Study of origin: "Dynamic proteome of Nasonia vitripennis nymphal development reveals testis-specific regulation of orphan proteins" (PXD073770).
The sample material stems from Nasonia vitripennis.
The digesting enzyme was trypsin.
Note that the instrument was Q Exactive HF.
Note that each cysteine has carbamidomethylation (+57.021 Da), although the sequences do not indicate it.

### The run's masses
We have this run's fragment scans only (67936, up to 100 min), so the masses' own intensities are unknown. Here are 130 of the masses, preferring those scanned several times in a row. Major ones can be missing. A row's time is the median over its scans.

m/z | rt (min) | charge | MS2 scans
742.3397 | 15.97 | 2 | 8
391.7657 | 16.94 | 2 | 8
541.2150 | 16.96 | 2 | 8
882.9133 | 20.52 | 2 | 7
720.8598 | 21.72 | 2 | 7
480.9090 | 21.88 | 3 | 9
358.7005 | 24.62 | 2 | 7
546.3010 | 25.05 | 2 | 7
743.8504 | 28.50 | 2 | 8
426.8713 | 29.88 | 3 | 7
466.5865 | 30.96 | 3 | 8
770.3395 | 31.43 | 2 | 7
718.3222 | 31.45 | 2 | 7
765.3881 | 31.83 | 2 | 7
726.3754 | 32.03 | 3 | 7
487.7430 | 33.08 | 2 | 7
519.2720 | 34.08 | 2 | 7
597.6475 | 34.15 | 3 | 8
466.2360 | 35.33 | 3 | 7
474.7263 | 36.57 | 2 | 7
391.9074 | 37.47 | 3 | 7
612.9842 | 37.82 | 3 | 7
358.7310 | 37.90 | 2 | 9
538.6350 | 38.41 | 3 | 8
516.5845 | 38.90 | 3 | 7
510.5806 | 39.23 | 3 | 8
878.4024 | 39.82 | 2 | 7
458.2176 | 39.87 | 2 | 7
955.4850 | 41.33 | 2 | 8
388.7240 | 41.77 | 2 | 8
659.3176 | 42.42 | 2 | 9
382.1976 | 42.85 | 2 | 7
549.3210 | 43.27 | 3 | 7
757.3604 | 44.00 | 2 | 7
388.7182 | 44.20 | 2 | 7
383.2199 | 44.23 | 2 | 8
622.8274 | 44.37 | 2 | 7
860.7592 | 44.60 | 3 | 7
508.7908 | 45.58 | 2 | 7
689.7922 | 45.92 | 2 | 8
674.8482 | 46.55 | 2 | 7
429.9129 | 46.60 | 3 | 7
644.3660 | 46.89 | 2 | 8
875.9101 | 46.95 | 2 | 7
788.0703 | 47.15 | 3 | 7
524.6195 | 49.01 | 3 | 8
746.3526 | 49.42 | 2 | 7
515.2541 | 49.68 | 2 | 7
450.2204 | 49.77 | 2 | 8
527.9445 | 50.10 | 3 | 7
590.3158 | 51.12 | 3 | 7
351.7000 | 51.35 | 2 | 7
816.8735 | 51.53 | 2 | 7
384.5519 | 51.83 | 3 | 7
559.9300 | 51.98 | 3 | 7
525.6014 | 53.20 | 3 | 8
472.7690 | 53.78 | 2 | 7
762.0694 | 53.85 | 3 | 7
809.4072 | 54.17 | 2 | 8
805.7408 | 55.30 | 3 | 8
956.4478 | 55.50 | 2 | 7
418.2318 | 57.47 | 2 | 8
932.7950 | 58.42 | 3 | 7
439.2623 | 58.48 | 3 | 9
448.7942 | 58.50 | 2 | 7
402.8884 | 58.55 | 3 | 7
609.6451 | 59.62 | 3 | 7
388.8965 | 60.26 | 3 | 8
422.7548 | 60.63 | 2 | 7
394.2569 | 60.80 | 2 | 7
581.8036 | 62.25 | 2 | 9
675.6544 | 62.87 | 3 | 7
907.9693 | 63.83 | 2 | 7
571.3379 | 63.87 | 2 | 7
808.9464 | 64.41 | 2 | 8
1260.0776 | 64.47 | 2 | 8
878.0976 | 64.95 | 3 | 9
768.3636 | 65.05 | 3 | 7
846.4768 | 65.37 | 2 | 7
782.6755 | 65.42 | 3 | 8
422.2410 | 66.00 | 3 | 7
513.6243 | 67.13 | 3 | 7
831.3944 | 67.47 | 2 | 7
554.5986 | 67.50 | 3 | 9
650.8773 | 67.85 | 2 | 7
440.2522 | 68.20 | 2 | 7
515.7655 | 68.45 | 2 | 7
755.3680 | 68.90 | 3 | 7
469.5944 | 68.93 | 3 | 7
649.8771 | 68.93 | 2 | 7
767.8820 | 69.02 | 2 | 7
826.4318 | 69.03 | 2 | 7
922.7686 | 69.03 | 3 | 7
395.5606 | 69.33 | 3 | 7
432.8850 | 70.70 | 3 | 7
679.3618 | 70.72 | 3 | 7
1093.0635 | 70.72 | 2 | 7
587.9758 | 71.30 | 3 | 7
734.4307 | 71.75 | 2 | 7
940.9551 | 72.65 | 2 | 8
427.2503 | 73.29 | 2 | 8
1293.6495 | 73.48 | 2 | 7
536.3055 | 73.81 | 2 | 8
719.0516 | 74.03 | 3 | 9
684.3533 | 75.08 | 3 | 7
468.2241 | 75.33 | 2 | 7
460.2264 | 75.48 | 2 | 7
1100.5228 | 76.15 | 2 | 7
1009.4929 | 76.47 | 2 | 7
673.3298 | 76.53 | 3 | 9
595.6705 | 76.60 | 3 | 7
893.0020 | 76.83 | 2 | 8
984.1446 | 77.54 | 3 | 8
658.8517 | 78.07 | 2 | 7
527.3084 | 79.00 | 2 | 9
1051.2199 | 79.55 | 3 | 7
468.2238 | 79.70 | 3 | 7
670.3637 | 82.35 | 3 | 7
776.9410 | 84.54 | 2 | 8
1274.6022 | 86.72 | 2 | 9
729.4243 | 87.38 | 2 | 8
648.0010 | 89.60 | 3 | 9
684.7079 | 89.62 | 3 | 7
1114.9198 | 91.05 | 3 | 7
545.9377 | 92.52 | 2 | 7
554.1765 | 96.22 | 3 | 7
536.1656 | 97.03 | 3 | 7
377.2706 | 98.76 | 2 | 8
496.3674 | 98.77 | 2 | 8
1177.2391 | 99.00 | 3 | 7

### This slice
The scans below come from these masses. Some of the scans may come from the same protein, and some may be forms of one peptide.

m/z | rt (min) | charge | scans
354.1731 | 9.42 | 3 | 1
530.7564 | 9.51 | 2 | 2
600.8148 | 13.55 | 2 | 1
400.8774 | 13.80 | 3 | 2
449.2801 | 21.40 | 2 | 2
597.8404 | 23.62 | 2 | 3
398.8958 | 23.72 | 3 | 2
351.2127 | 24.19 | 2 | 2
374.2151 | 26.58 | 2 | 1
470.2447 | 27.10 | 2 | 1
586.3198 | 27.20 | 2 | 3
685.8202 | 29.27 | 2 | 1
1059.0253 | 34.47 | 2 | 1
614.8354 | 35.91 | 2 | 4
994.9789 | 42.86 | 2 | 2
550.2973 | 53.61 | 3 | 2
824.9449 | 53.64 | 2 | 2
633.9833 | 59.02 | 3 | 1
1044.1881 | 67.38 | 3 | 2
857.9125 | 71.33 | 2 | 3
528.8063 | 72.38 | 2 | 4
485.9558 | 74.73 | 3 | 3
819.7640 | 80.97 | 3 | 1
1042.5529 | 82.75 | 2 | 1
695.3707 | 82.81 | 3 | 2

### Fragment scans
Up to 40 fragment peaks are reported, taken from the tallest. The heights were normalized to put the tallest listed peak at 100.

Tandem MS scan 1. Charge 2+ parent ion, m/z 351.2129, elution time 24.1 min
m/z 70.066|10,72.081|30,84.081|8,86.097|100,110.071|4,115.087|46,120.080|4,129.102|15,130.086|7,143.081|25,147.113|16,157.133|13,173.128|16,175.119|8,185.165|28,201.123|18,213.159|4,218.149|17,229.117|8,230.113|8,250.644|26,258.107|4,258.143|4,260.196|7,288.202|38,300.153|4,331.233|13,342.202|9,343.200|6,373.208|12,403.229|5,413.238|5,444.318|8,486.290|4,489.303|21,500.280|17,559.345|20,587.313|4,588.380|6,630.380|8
Annotated peaks: y1 +K (147.113), y2 +A (218.149), y3 +L (331.233), y4 +I (444.318), y5 +D (559.345), y6 +A (630.380), b2 +AA (143.081), b3 +D (258.107), y1-H2O (129.102), y1-NH3 (130.086), y2-NH3 (201.123), a2 (115.087), a3 (230.113), DI internal (229.117), ADI internal (300.153), DIL internal (342.202), ADIL internal (413.238), immonium K-NH3 (84.081), immonium L/I (86.097)
What it could be:
1. AADILAK | 0.99
Protein: transketolase (100115215, A0A7M7G1J0)

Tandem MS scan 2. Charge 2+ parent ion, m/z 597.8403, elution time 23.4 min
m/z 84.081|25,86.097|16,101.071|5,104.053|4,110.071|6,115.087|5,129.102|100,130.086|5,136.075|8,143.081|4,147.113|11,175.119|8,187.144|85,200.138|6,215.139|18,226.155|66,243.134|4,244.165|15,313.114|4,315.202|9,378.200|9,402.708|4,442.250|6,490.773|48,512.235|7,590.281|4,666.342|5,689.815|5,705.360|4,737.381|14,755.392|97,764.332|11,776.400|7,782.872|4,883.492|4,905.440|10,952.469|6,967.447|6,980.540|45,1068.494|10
Annotated peaks: y1 +K (147.113), y2 +P (244.165), y3 +A (315.202), y7 (755.392), y7 2+ (378.200), y8 +K (883.492), y8 2+ (442.250), y9 +P (980.540), y9 2+ (490.773), b2 +TI (215.139), y1-H2O (129.102), y1-NH3 (130.086), y2-H2O (226.155), y7-H2O (737.381), a2 (187.144), PVEDA internal (512.235), PKPVED internal (666.342), immonium K-NH3 (84.081), immonium L/I (86.097)
What it could be:
1. TIPKPVEDAPK | 0.99
Protein: transketolase (100115215, A0A7M7G1J0)

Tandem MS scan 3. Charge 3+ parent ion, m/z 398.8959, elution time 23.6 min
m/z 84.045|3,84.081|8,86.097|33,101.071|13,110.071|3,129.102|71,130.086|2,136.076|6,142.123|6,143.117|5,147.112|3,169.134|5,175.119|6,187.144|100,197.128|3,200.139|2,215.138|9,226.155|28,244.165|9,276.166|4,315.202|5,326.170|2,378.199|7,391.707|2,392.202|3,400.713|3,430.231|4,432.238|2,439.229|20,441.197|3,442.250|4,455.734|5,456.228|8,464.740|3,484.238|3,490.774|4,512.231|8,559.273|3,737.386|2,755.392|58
The same neutral mass as scan 2, at another charge and at about the same time. The peaks in common include that scan's b2, y1, y2, y3, y7, y7 2+, y8 2+ and y9 2+.
Annotated peaks: y1 +K (147.112), y2 +P (244.165), y3 +A (315.202), y4 +D (430.231), y5 +E (559.273), y7 +PV (755.392), y7 2+ (378.199), y8 2+ +K (442.250), y9 2+ +P (490.774), b2 +TI (215.138), y1-H2O (129.102), y1-NH3 (130.086), y2-H2O (226.155), y7-H2O (737.386), b2-H2O (197.128), a2 (187.144), PVE internal (326.170), PVED internal (441.197), PVEDA internal (512.231), immonium E-H2O (84.045), immonium K-NH3 (84.081), immonium L/I (86.097)
What it could be:
1. TIPKPVEDAPK | 0.99
Protein: transketolase (100115215, A0A7M7G1J0)

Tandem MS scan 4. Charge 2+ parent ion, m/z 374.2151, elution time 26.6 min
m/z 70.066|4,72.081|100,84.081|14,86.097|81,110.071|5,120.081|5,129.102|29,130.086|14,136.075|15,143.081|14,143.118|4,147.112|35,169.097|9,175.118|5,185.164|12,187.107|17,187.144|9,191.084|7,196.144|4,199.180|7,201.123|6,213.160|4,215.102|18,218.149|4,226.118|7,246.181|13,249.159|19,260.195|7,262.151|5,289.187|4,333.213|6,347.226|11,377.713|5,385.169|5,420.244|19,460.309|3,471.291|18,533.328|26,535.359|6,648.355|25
Annotated peaks: y1 +K (147.112), y2 +V (246.181), y3 +S (333.213), y4 +S (420.244), y5 +I (533.328), y6 +D (648.355), b2 +VD (215.102), y1-H2O (129.102), y1-NH3 (130.086), a2 (187.107), IS internal (201.123), immonium V (72.081), immonium K-NH3 (84.081), immonium L/I (86.097)
What it could be:
1. VDISSVK | 0.99
Protein: transketolase (100115215, A0A7M7G1J0)

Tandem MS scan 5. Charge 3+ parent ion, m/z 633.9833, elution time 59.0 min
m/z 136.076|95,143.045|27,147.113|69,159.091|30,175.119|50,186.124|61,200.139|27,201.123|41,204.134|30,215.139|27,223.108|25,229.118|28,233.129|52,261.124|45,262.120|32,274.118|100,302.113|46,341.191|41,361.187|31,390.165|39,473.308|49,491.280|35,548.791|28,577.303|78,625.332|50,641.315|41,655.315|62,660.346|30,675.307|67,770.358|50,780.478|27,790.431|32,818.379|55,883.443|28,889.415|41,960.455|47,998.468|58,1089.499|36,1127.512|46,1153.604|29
Annotated peaks: y1 +K (147.113), y2 +G (204.134), y3 +H (341.191), y5 +NW (641.315), y6 +E (770.358), y7 +L (883.443), y8 +D (998.468), y9 +E (1127.512), b2 +GK (186.124), b6 (660.346), NFV internal (361.187), immonium W (159.091)
What it could be:
1. GKNFVNIEDLENWHGK | 0.99
Protein: transketolase (100115215, A0A7M7G1J0)

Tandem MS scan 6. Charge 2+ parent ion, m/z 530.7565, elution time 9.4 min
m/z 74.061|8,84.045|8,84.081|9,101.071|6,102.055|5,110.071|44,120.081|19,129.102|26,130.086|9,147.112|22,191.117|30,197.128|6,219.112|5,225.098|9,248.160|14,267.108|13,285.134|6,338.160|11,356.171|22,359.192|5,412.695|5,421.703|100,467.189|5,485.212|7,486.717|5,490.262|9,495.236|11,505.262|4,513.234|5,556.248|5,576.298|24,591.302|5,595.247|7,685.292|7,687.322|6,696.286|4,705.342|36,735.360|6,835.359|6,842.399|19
Annotated peaks: y1 +K (147.112), y2 +T (248.160), y4 +EQ (505.262), y5 +A (576.298), y6 +E (705.342), y7 +H (842.399), y7 2+ (421.703), y8 2+ +F (495.236), b2 +AF (219.112), b3 +H (356.171), b4 +E (485.212), b5 +A (556.248), b6 +E (685.292), y1-H2O (129.102), y1-NH3 (130.086), y3-NH3 (359.192), y6-H2O (687.322), y7-H2O 2+ (412.695), b3-H2O (338.160), a2 (191.117), HE internal (267.108), FH internal (285.134), HEAE internal (467.189), immonium T (74.061), immonium E-H2O (84.045), immonium K-NH3 (84.081), immonium Q (101.071), immonium E (102.055), immonium H (110.071), immonium F (120.081)
What it could be:
1. AFHEAEQTK | 0.99
Protein: transketolase (100115215, A0A7M7G1J0)

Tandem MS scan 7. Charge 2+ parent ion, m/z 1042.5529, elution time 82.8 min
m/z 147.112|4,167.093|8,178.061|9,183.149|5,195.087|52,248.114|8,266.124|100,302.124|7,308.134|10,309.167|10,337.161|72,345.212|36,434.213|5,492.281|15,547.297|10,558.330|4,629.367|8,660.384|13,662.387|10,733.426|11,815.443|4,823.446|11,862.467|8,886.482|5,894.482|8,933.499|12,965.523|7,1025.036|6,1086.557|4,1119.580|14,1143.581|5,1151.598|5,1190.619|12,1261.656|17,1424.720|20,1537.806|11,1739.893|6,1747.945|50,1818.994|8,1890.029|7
Annotated peaks: y1 +K (147.112), y3 +PT (345.212), y4 +F (492.281), y6 +GL (662.387), y7 +A (733.426), y8 +E (862.467), y9 +A (933.499), y10 +W (1119.580), y11 +A (1190.619), y12 +A (1261.656), y13 +Y (1424.720), y14 +L (1537.806), y16 +PI (1747.945), y17 +A (1818.994), y18 +A (1890.029), b2 +GH (195.087), b3 +A (266.124), b4 +A (337.161), b5 +P (434.213), b6 +I (547.297), b7 +L (660.384), b8 +Y (823.446), b9 +A (894.482), b10 +A (965.523), b11 +W (1151.598), b17 (1739.893), b3-H2O (248.114), a2 (167.093), a4 (309.167), PILYA internal (558.330), PILYAA internal (629.367)
What it could be:
1. GHAAPILYAAWAEAGLFPTK | 0.99
Protein: transketolase (100115215, A0A7M7G1J0)

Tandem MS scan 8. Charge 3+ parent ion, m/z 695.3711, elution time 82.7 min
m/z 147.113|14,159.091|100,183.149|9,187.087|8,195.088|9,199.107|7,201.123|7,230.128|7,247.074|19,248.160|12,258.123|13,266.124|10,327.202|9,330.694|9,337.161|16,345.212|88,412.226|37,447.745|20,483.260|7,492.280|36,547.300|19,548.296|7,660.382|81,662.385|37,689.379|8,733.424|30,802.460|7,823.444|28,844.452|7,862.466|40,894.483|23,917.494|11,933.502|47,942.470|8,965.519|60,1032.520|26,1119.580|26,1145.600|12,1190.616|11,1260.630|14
Same neutral mass as scan 7, at another charge and at about the same time. Shared peaks include scan 7's y3, y4, y6, y7, y8, y9, y10 and y11.
Annotated peaks: y1 +K (147.113), y2 +T (248.160), y3 +P (345.212), y4 +F (492.280), y6 +GL (662.385), y7 +A (733.424), y8 +E (862.466), y9 +A (933.502), y10 +W (1119.580), y11 +A (1190.616), b2 +GH (195.088), b3 +A (266.124), b4 +A (337.161), b6 +PI (547.300), b7 +L (660.382), b7 2+ (330.694), b8 +Y (823.444), b8 2+ (412.226), b9 +A (894.483), b9 2+ (447.745), b10 +A (965.519), b10 2+ (483.260), y3-H2O (327.202), y8-H2O (844.452), PT internal (199.107), AW-CO internal (230.128), AW internal (258.123), immonium W (159.091)
What it could be:
1. GHAAPILYAAWAEAGLFPTK | 0.99
Protein: transketolase (100115215, A0A7M7G1J0)
Further peaks fit a co-eluting peptide: MDIDDLNSLLDK (2+), giving b2 (247.074), y6 (689.379), y7 (802.460), y8 (917.494), y9 (1032.520), y10 (1145.600), y11 (1260.630)

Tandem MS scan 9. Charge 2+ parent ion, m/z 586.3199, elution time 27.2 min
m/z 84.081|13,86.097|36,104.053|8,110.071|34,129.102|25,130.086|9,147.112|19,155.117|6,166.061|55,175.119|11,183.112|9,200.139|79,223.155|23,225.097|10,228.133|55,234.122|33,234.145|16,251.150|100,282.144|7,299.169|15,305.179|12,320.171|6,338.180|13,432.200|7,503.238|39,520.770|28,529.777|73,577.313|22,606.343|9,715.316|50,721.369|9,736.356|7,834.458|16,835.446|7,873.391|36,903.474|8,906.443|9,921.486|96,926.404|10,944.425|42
Annotated peaks: y1 +K (147.112), y2 +S (234.145), y3 +A (305.179), y6 +STL (606.343), y7 +D (721.369), y8 +L (834.458), y9 +S (921.486), y10 2+ +H (529.777), b2 +IH (251.150), b3 +S (338.180), y1-H2O (129.102), y1-NH3 (130.086), y9-H2O (903.474), y10-H2O 2+ (520.770), b3-H2O (320.171), b7-H2O (736.356), a2 (223.155), parent-H2O 2+ (577.313), HS internal (225.097), immonium K-NH3 (84.081), immonium L/I (86.097), immonium H (110.071)
What it could be:
1. IHSLDSTLASK | 0.99
Protein: transketolase (100115215, A0A7M7G1J0)
Further peaks fit a co-eluting peptide: NLAGTPDAPCR (2+), giving y1 (175.119), b2 (228.133), b3 (299.169), y3 (432.200), y4 (503.238), y6 (715.316), y8 (873.391), y9 (944.425)

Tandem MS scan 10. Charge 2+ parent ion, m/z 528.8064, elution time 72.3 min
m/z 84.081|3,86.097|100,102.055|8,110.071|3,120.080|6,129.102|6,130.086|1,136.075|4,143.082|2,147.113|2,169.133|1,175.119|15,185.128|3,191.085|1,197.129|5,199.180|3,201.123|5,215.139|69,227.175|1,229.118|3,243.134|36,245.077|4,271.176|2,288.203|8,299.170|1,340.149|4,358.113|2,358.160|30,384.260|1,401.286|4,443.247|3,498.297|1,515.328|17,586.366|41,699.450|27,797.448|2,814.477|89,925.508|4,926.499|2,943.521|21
Annotated peaks: y1 +R (175.119), y2 +L (288.203), y3 +I (401.286), y4 +N (515.328), y5 +A (586.366), y6 +L (699.450), y7 +D (814.477), y8 +E (943.521), b2 +LE (243.134), b3 +D (358.160), y2-NH3 (271.176), y3-NH3 (384.260), y4-NH3 (498.297), y7-NH3 (797.448), y8-H2O (925.508), y8-NH3 (926.499), b3-H2O (340.149), a2 (215.139), LA internal (185.128), IL-CO internal (199.180), DL-CO internal (201.123), IL internal (227.175), DL internal (229.118), ED internal (245.077), LAN internal (299.170), immonium L/I (86.097), immonium E (102.055)
What it could be:
1. LEDLANILR | 0.99
Protein: transketolase (100115215, A0A7M7G1J0)

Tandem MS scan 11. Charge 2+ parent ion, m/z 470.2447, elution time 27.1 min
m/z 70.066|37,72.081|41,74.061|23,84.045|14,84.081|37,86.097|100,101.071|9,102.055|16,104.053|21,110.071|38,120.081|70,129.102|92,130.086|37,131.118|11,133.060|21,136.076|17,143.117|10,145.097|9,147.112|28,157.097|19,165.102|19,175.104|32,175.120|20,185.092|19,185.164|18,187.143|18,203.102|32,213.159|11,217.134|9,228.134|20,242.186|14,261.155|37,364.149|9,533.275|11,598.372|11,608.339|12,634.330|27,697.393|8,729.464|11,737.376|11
Annotated peaks: y1 +N (133.060), y2 +K (261.155), y5 +SFI (608.339), y6 +E (737.376), b2 +TT (203.102), b2-H2O (185.092), a1 (74.061), a2 (175.104), ESF internal (364.149), immonium E-H2O (84.045), immonium K-NH3 (84.081), immonium L/I (86.097), immonium E (102.055), immonium F (120.081)
What it could be:
1. TTESFIKN | 0.99
Protein: transketolase (100115215, A0A7M7G1J0)

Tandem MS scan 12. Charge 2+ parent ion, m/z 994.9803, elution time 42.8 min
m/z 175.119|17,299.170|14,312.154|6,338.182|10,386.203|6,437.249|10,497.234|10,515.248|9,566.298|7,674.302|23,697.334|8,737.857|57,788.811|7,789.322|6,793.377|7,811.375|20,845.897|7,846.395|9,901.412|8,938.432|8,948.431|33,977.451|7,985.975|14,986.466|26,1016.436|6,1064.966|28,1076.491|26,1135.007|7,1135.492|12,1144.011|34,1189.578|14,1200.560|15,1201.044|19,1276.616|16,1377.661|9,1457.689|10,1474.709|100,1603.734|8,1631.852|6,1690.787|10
Annotated peaks: y1 +R (175.119), y2 +Y (338.182), y3 +V (437.249), y4 +E (566.298), y5 +M (697.334), y6 +N (811.375), y7 +H (948.431), y8 +Q (1076.491), y9 +L (1189.578), y10 +S (1276.616), y11 +T (1377.661), y12 +P (1474.709), y12 2+ (737.857), y13 +E (1603.734), y14 +S (1690.787), y14 2+ (845.897), y16 2+ +GQ (938.432), b3 +LGQ (299.170), b4 +S (386.203), b5 +E (515.248), y6-H2O (793.377), y12-NH3 (1457.689), y15-NH3 2+ (901.412), b5-H2O (497.234), parent-H2O 2+ (985.975), parent-NH3 2+ (986.466), y14 2+ 13C (846.395)
What it could be:
1. LGQSEPTSLQHNMEVYR | 0.99
Protein: transketolase (100115215, A0A7M7G1J0)

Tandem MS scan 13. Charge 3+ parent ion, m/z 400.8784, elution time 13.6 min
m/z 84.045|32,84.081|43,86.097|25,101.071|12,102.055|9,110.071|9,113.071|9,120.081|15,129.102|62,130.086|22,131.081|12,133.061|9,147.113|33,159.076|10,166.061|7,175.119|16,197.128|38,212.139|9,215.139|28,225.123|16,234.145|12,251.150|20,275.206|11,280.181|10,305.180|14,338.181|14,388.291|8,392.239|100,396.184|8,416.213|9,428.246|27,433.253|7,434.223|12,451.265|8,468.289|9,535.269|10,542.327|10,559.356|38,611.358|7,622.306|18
Annotated peaks: y1 +K (147.113), y2 +S (234.145), y3 +A (305.180), y4 +E (434.223), y5 +T (535.269), y6 +S (622.306), b2 +IH (251.150), b3 +S (338.181), b4 +L (451.265), y1-H2O (129.102), y1-NH3 (130.086), y4-H2O (416.213), b4-H2O (433.253), immonium E-H2O (84.045), immonium K-NH3 (84.081), immonium L/I (86.097), immonium Q (101.071), immonium E (102.055), immonium H (110.071)
What it could be:
1. IHSLQSTEASK | 0.99
Protein: a variant or close relative of transketolase (100115215, A0A7M7G1J0)

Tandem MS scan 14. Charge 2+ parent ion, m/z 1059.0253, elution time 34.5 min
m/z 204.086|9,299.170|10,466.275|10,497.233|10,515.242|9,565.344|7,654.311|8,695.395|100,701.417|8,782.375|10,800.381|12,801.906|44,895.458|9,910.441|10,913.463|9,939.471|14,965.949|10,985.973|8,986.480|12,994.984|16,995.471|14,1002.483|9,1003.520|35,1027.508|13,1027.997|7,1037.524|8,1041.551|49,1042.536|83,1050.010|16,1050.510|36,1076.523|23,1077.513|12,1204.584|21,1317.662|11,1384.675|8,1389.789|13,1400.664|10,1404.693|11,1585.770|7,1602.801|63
Relative to scan 12, this peptide measures about 128.09 Da heavier. Recurring here: that scan's b3 and b5. Moved by the same mass: scan 12's y2 to 466.275 (y3 here), y3 to 565.344 (y4 here), y6 to 939.471 (y7 here), y7 to 1076.523 (y8 here), y8 to 1204.584 (y9 here).
Annotated peaks: y3 +YRK (466.275), y4 +V (565.344), y7 +NME (939.471), y8 +H (1076.523), y9 +Q (1204.584), y10 +L (1317.662), y11 +S (1404.693), y13 +PT (1602.801), y13 2+ (801.906), y17 2+ (1002.483), b3 +LGQ (299.170), b5 +SE (515.242), b8 +PTS (800.381), b9 +L (913.463), b17 2+ (985.973), y13-NH3 (1585.770), b5-H2O (497.233), b8-H2O (782.375), b9-H2O (895.458), parent-H2O 2+ (1050.010), parent-NH3 2+ (1050.510), b17 2+ 13C (986.480)
What it could be:
1. LGQSEPTSLQHNMEVYRK | 0.99
Protein: transketolase (100115215, A0A7M7G1J0)

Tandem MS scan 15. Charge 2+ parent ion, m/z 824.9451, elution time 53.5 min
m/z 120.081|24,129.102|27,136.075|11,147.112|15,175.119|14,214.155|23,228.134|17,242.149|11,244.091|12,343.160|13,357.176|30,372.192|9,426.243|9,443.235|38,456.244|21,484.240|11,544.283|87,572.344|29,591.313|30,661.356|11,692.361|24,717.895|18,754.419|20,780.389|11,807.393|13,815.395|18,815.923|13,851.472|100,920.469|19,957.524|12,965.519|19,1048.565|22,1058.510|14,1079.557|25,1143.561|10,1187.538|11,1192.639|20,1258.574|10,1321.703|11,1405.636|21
Annotated peaks: y1 +K (147.112), y5 (591.313), y6 +T (692.361), y7 +D (807.393), y8 +L (920.469), y9 +K (1048.565), y12 +SSV (1321.703), y12 2+ (661.356), y13 2+ +I (717.895), b9 (957.524), y1-H2O (129.102), b5-H2O (484.240), immonium Y (136.075)
What it could be:
1. VDISSVKLDTPPSYK | 0.99
Protein: transketolase (100115215, A0A7M7G1J0)
Further peaks fit a co-eluting peptide: INEVLNNPPIPGSQR (2+), giving y1 (175.119), b2 (228.134), b3 (357.176), b4 (456.244), y5 (544.283), y7 (754.419), y8 (851.472), y9 (965.519), y10 (1079.557), y11 (1192.639)

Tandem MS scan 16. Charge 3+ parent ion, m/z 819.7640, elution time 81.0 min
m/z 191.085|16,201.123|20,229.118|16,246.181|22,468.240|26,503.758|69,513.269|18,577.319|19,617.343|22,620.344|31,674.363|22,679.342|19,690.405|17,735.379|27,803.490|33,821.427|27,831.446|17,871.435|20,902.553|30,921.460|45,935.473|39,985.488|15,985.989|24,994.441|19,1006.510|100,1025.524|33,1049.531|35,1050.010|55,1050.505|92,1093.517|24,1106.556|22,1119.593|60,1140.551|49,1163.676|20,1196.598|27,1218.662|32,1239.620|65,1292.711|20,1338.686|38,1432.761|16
Annotated peaks: y2 +VK (246.181), y7 (831.446), y9 +GH (1025.524), y9 2+ (513.269), y10 +D (1140.551), y11 +V (1239.620), y12 +V (1338.686), b5 (617.343), b6 +G (674.363), b7 +F (821.427), b8 +N (935.473), b8 2+ (468.240), b9 +A (1006.510), b9 2+ (503.758), b10 +L (1119.593), b11 +V (1218.662), b13 +VD (1432.761), b16 2+ +GHD (871.435), b18 2+ +VE (985.488), b19 2+ +E (1050.010), b20 2+ +L (1106.556), y18-NH3 2+ (985.989), VE-CO internal (201.123), VE internal (229.118), b19 2+ 13C (1050.505)
What it could be:
1. RLEAFGFNALVVDGHDVEELVK | 0.99
Protein: transketolase (100115215, A0A7M7G1J0)

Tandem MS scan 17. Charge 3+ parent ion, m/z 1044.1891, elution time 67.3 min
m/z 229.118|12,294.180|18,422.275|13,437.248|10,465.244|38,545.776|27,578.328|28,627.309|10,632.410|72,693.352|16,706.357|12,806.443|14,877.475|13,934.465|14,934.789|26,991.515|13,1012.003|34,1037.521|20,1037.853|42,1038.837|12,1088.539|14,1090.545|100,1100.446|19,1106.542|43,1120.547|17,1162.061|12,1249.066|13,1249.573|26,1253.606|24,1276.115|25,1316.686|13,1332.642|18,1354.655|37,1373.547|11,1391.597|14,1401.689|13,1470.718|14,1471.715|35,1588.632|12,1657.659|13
Annotated peaks: nothing assigned
What it could be: no reliable match

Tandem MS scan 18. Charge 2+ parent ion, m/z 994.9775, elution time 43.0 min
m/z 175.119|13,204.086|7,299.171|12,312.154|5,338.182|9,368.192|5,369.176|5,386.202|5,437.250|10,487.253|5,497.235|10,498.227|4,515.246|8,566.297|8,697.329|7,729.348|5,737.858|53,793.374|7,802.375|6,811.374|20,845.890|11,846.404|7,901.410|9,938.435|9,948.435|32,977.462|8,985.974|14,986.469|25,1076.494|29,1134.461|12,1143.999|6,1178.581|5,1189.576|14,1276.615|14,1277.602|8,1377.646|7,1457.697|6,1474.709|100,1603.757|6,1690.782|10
The same precursor as scan 12 and at about the same time. Shared peaks include that scan's y10, y11, y12, y12 2+, y13, y14, y14 2+ and y16 2+.
Annotated peaks: y1 +R (175.119), y2 +Y (338.182), y3 +V (437.250), y4 +E (566.297), y5 +M (697.329), y6 +N (811.374), y7 +H (948.435), y8 +Q (1076.494), y9 +L (1189.576), y10 +S (1276.615), y11 +T (1377.646), y12 +P (1474.709), y12 2+ (737.858), y13 +E (1603.757), y13 2+ (802.375), y14 +S (1690.782), y14 2+ (845.890), y16 2+ +GQ (938.435), b3 +LGQ (299.171), b4 +S (386.202), b5 +E (515.246), b11 (1178.581), y12-NH3 2+ (729.348), y15-NH3 2+ (901.410), b4-H2O (368.192), b4-NH3 (369.176), b5-H2O (497.235), a5 (487.253), parent-H2O 2+ (985.974), parent-NH3 2+ (986.469)
What it could be:
1. LGQSEPTSLQHNMEVYR | 0.99
Protein: transketolase (100115215, A0A7M7G1J0)

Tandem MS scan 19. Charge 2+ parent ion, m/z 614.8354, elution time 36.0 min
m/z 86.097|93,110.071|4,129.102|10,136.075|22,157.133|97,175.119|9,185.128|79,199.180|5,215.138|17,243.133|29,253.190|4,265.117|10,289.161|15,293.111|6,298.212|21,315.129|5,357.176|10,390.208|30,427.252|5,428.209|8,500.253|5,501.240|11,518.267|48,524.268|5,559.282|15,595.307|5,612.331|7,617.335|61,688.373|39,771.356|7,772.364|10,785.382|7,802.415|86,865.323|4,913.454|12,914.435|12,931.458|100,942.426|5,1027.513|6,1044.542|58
Annotated peaks: y1 +R (175.119), y3 +GG (289.161), y4 +T (390.208), y5 +Q (518.267), y6 +V (617.335), y7 +A (688.373), y8 +N (802.415), y9 +E (931.458), y10 +I (1044.542), b2 +AI (185.128), b3 +I (298.212), b4 +E (427.252), b6 +NA (612.331), y5-H2O (500.253), y5-NH3 (501.240), y8-NH3 (785.382), y9-H2O (913.454), y9-NH3 (914.435), y10-NH3 (1027.513), b5-NH3 (524.268), b6-NH3 (595.307), a2 (157.133), IE-CO internal (215.138), IE internal (243.133), ENA internal (315.129), IEN internal (357.176), immonium L/I (86.097)
What it could be:
1. AIIENAVQTGGR | 0.99
Protein: transketolase (100115215, A0A7M7G1J0)

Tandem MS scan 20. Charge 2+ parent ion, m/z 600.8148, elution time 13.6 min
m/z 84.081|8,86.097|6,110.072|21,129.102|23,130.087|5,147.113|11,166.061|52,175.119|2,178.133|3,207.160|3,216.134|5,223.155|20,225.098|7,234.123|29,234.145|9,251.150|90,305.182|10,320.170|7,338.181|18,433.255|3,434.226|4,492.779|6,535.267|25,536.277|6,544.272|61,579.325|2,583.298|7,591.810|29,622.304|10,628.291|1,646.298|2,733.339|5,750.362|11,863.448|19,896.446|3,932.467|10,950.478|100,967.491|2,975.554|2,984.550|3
Same neutral mass as scan 13, in a different charge state and at about the same time. The peaks in common include that scan's b2, b3, y1, y2, y3, y4, y5 and y6.
Annotated peaks: y1 +K (147.113), y2 +S (234.145), y3 +A (305.182), y4 +E (434.226), y5 +T (535.267), y6 +S (622.304), y7 +Q (750.362), y8 +L (863.448), y9 +S (950.478), y10 2+ +H (544.272), b2 +IH (251.150), b3 +S (338.181), b5 +LQ (579.325), b8 +STE (896.446), b9 +A (967.491), y1-H2O (129.102), y1-NH3 (130.087), y2-H2O (216.134), y7-NH3 (733.339), y9-H2O (932.467), b3-H2O (320.170), b4-H2O (433.255), a2 (223.155), parent-H2O 2+ (591.810), HS internal (225.098), immonium K-NH3 (84.081), immonium L/I (86.097), immonium H (110.072)
What it could be:
1. IHSLQSTEASK | 0.99
Protein: a variant or close relative of transketolase (100115215, A0A7M7G1J0)

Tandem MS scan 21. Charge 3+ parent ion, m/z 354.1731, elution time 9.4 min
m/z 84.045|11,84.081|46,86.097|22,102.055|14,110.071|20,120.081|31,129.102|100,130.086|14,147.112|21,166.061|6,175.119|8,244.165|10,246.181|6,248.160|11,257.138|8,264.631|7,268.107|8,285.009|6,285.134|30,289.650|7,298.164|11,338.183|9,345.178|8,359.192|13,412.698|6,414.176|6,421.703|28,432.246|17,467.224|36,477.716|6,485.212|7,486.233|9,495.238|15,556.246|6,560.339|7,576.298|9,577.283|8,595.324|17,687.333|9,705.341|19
The same neutral mass as scan 6, in a different charge state and at about the same time. Shared peaks include scan 6's b4, b5, y1, y2, y5, y6, y7 2+ and y8 2+.
Annotated peaks: y1 +K (147.112), y2 +T (248.160), y5 +AEQ (576.298), y6 +E (705.341), y7 2+ +H (421.703), y8 2+ +F (495.238), b4 (485.212), b5 +A (556.246), y1-H2O (129.102), y1-NH3 (130.086), y3-NH3 (359.192), y6-H2O (687.333), y7-H2O 2+ (412.698), y8-H2O 2+ (486.233), FHE internal (414.176), immonium E-H2O (84.045), immonium K-NH3 (84.081), immonium E (102.055), immonium H (110.071), immonium F (120.081)
What it could be:
1. AFHEAEQTK | 0.99
Protein: transketolase (100115215, A0A7M7G1J0)

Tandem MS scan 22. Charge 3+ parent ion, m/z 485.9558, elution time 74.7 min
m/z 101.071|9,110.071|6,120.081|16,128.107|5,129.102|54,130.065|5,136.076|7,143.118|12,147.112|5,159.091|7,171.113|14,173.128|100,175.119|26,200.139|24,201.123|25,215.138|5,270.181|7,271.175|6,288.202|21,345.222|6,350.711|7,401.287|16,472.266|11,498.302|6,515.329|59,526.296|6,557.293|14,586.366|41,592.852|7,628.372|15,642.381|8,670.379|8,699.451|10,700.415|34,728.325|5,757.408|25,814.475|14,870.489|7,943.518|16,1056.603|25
Against scan 10, the neutral mass is about 399.25 Da heavier. Recurring here: scan 10's y1, y2, y3, y4, y5, y6, y7 and y8. Shifted by that mass: scan 10's b2 to 642.381 (b6 here), b3 to 757.408 (b7 here).
Annotated peaks: y1 +R (175.119), y2 +L (288.202), y3 +I (401.287), y4 +N (515.329), y5 +A (586.366), y6 +L (699.451), y7 +D (814.475), y8 +E (943.518), y8 2+ (472.266), y9 +L (1056.603), y10 2+ +K (592.852), y11 2+ +A (628.372), b2 +TV (201.123), b6 (642.381), b7 +D (757.408), b8 +L (870.489), y2-NH3 (271.175), y4-NH3 (498.302), a2 (173.128), VA-CO internal (143.118), VA internal (171.113), AK internal (200.139)
What it could be:
1. TVAKLEDLANILR | 0.99
Protein: transketolase (100115215, A0A7M7G1J0)

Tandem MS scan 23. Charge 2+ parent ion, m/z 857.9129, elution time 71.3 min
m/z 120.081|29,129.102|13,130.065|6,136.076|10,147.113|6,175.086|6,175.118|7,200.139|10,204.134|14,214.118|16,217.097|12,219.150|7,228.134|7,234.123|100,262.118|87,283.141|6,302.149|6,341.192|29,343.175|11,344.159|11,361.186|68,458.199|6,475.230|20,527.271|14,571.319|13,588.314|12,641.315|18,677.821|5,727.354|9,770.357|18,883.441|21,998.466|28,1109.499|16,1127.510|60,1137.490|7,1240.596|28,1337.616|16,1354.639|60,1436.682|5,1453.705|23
Relative to scan 5, this peptide measures about 185.12 Da lighter. The peaks in common include that scan's y1, y2, y3, y5, y6, y7, y8 and y9. Moved by the same mass: scan 5's b6 to 475.230 (b4 here).
Annotated peaks: y1 +K (147.113), y2 +G (204.134), y3 +H (341.192), y4 +W (527.271), y5 +N (641.315), y6 +E (770.357), y7 +L (883.441), y8 +D (998.466), y9 +E (1127.510), y10 +I (1240.596), y11 +N (1354.639), y11 2+ (677.821), y12 +V (1453.705), y12 2+ (727.354), b2 +NF (262.118), b3 +V (361.186), b4 +N (475.230), b5 +I (588.314), y1-H2O (129.102), y9-H2O (1109.499), y11-NH3 (1337.616), y12-NH3 (1436.682), b3-H2O (343.175), b3-NH3 (344.159), b4-NH3 (458.199), a2 (234.123), NI-CO internal (200.139), VN internal (214.118), NI internal (228.134), immonium F (120.081)
What it could be:
1. NFVNIEDLENWHGK | 0.99
Protein: transketolase (100115215, A0A7M7G1J0)

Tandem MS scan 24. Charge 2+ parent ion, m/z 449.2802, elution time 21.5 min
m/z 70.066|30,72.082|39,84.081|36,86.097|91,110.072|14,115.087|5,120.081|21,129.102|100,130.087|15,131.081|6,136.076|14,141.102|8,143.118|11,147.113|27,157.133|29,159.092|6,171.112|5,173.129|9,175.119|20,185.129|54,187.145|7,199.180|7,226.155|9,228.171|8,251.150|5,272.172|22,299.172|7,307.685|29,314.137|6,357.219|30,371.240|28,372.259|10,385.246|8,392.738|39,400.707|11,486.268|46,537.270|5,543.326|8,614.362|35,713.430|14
Annotated peaks: y1 +R (175.119), y2 +P (272.172), y3 +V (371.240), y4 +D (486.268), y5 +K (614.362), y5 2+ (307.685), y6 +V (713.430), y6 2+ (357.219), y7 2+ +A (392.738), b2 +IA (185.129), y5-NH3 2+ (299.172), a2 (157.133), AV-CO internal (143.118), AV internal (171.112), VK internal (228.171), immonium P (70.066), immonium V (72.082), immonium K-NH3 (84.081), immonium L/I (86.097)
What it could be:
1. IAVKDVPR | 0.99
Protein: transketolase (100115215, A0A7M7G1J0)

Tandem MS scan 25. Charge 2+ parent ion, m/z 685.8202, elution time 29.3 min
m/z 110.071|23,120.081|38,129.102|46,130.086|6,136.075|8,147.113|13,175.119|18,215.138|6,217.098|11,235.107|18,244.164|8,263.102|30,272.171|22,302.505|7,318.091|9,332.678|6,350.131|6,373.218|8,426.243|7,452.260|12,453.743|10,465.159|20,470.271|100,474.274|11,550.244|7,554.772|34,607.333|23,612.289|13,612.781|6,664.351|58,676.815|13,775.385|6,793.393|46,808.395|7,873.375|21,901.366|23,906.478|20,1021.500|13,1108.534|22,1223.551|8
Annotated peaks: y1 +R (175.119), y2 +P (272.171), y3 +T (373.218), y4 +P (470.271), y5 +H (607.333), y6 +G (664.351), y6 2+ (332.678), y7 +E (793.393), y8 +L (906.478), y8 2+ (453.743), y9 +D (1021.500), y10 +S (1108.534), y10 2+ (554.772), y11 +D (1223.551), y11 2+ (612.289), b2 +FD (263.102), b3 +S (350.131), b4 +D (465.159), b8 (901.366), b10 2+ +PT (550.244), y4-H2O (452.260), y7-H2O (775.385), a2 (235.107), a8 (873.375), parent-H2O 2+ (676.815), DSD internal (318.091), immonium H (110.071), immonium F (120.081)
What it could be:
1. FDSDLEGHPTPR | 0.99
Protein: transketolase (100115215, A0A7M7G1J0)

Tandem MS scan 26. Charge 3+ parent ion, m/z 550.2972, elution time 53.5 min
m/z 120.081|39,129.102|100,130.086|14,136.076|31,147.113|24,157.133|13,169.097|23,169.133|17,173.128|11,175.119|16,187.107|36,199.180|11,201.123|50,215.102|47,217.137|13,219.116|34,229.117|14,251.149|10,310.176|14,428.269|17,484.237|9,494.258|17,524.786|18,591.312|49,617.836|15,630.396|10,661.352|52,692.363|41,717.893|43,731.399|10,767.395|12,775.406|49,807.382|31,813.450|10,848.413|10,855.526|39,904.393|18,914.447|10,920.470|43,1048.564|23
Same neutral mass as scan 15, at another charge and at about the same time. Recurring here: scan 15's y1, y5, y6, y7, y8, y9, y12 2+ and y13 2+.
Annotated peaks: y1 +K (147.113), y2 +Y (310.176), y4 +PS (494.258), y5 +P (591.312), y6 +T (692.363), y7 +D (807.382), y8 +L (920.470), y9 +K (1048.564), y9 2+ (524.786), y11 2+ +SV (617.836), y12 2+ +S (661.352), y13 2+ +I (717.893), y14 2+ +D (775.406), b2 +VD (215.102), y1-H2O (129.102), y1-NH3 (130.086), b5-H2O (484.237), a2 (187.107), IS-CO internal (173.128), IS internal (201.123), DI internal (229.117), immonium Y (136.076)
What it could be:
1. VDISSVKLDTPPSYK | 0.99
Protein: transketolase (100115215, A0A7M7G1J0)

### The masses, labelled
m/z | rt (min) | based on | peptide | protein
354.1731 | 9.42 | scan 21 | AFHEAEQTK | transketolase (A0A7M7G1J0)
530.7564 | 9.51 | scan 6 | AFHEAEQTK | transketolase (A0A7M7G1J0)
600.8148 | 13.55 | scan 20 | IHSLQSTEASK | a variant or close relative of transketolase (A0A7M7G1J0)
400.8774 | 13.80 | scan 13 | IHSLQSTEASK | a variant or close relative of transketolase (A0A7M7G1J0)
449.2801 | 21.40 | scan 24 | IAVKDVPR | transketolase (A0A7M7G1J0)
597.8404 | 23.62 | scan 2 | TIPKPVEDAPK | transketolase (A0A7M7G1J0)
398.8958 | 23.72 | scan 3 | TIPKPVEDAPK | transketolase (A0A7M7G1J0)
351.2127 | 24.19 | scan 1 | AADILAK | transketolase (A0A7M7G1J0)
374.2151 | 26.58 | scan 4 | VDISSVK | transketolase (A0A7M7G1J0)
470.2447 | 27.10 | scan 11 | TTESFIKN | transketolase (A0A7M7G1J0)
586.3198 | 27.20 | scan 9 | IHSLDSTLASK | transketolase (A0A7M7G1J0)
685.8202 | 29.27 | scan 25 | FDSDLEGHPTPR | transketolase (A0A7M7G1J0)
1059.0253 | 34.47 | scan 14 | LGQSEPTSLQHNMEVYRK | transketolase (A0A7M7G1J0)
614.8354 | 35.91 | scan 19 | AIIENAVQTGGR | transketolase (A0A7M7G1J0)
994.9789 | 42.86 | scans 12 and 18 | LGQSEPTSLQHNMEVYR | transketolase (A0A7M7G1J0)
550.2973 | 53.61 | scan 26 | VDISSVKLDTPPSYK | transketolase (A0A7M7G1J0)
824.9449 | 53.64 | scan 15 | VDISSVKLDTPPSYK | transketolase (A0A7M7G1J0)
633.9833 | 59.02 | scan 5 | GKNFVNIEDLENWHGK | transketolase (A0A7M7G1J0)
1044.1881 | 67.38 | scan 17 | unassigned | -
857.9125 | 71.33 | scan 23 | NFVNIEDLENWHGK | transketolase (A0A7M7G1J0)
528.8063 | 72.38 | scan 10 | LEDLANILR | transketolase (A0A7M7G1J0)
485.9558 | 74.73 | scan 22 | TVAKLEDLANILR | transketolase (A0A7M7G1J0)
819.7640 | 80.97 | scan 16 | RLEAFGFNALVVDGHDVEELVK | transketolase (A0A7M7G1J0)
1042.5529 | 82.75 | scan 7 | GHAAPILYAAWAEAGLFPTK | transketolase (A0A7M7G1J0)
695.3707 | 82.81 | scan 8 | GHAAPILYAAWAEAGLFPTK | transketolase (A0A7M7G1J0)

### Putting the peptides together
- Scans 1, 2, 3, 4, 5, 6, 7, 8, 9, 10, 11, 12, 13, 14, 15, 16, 18, 19, 20, 21, 22, 23, 24, 25 and 26: 19 peptides of transketolase (100115215, A0A7M7G1J0) or of its close relatives.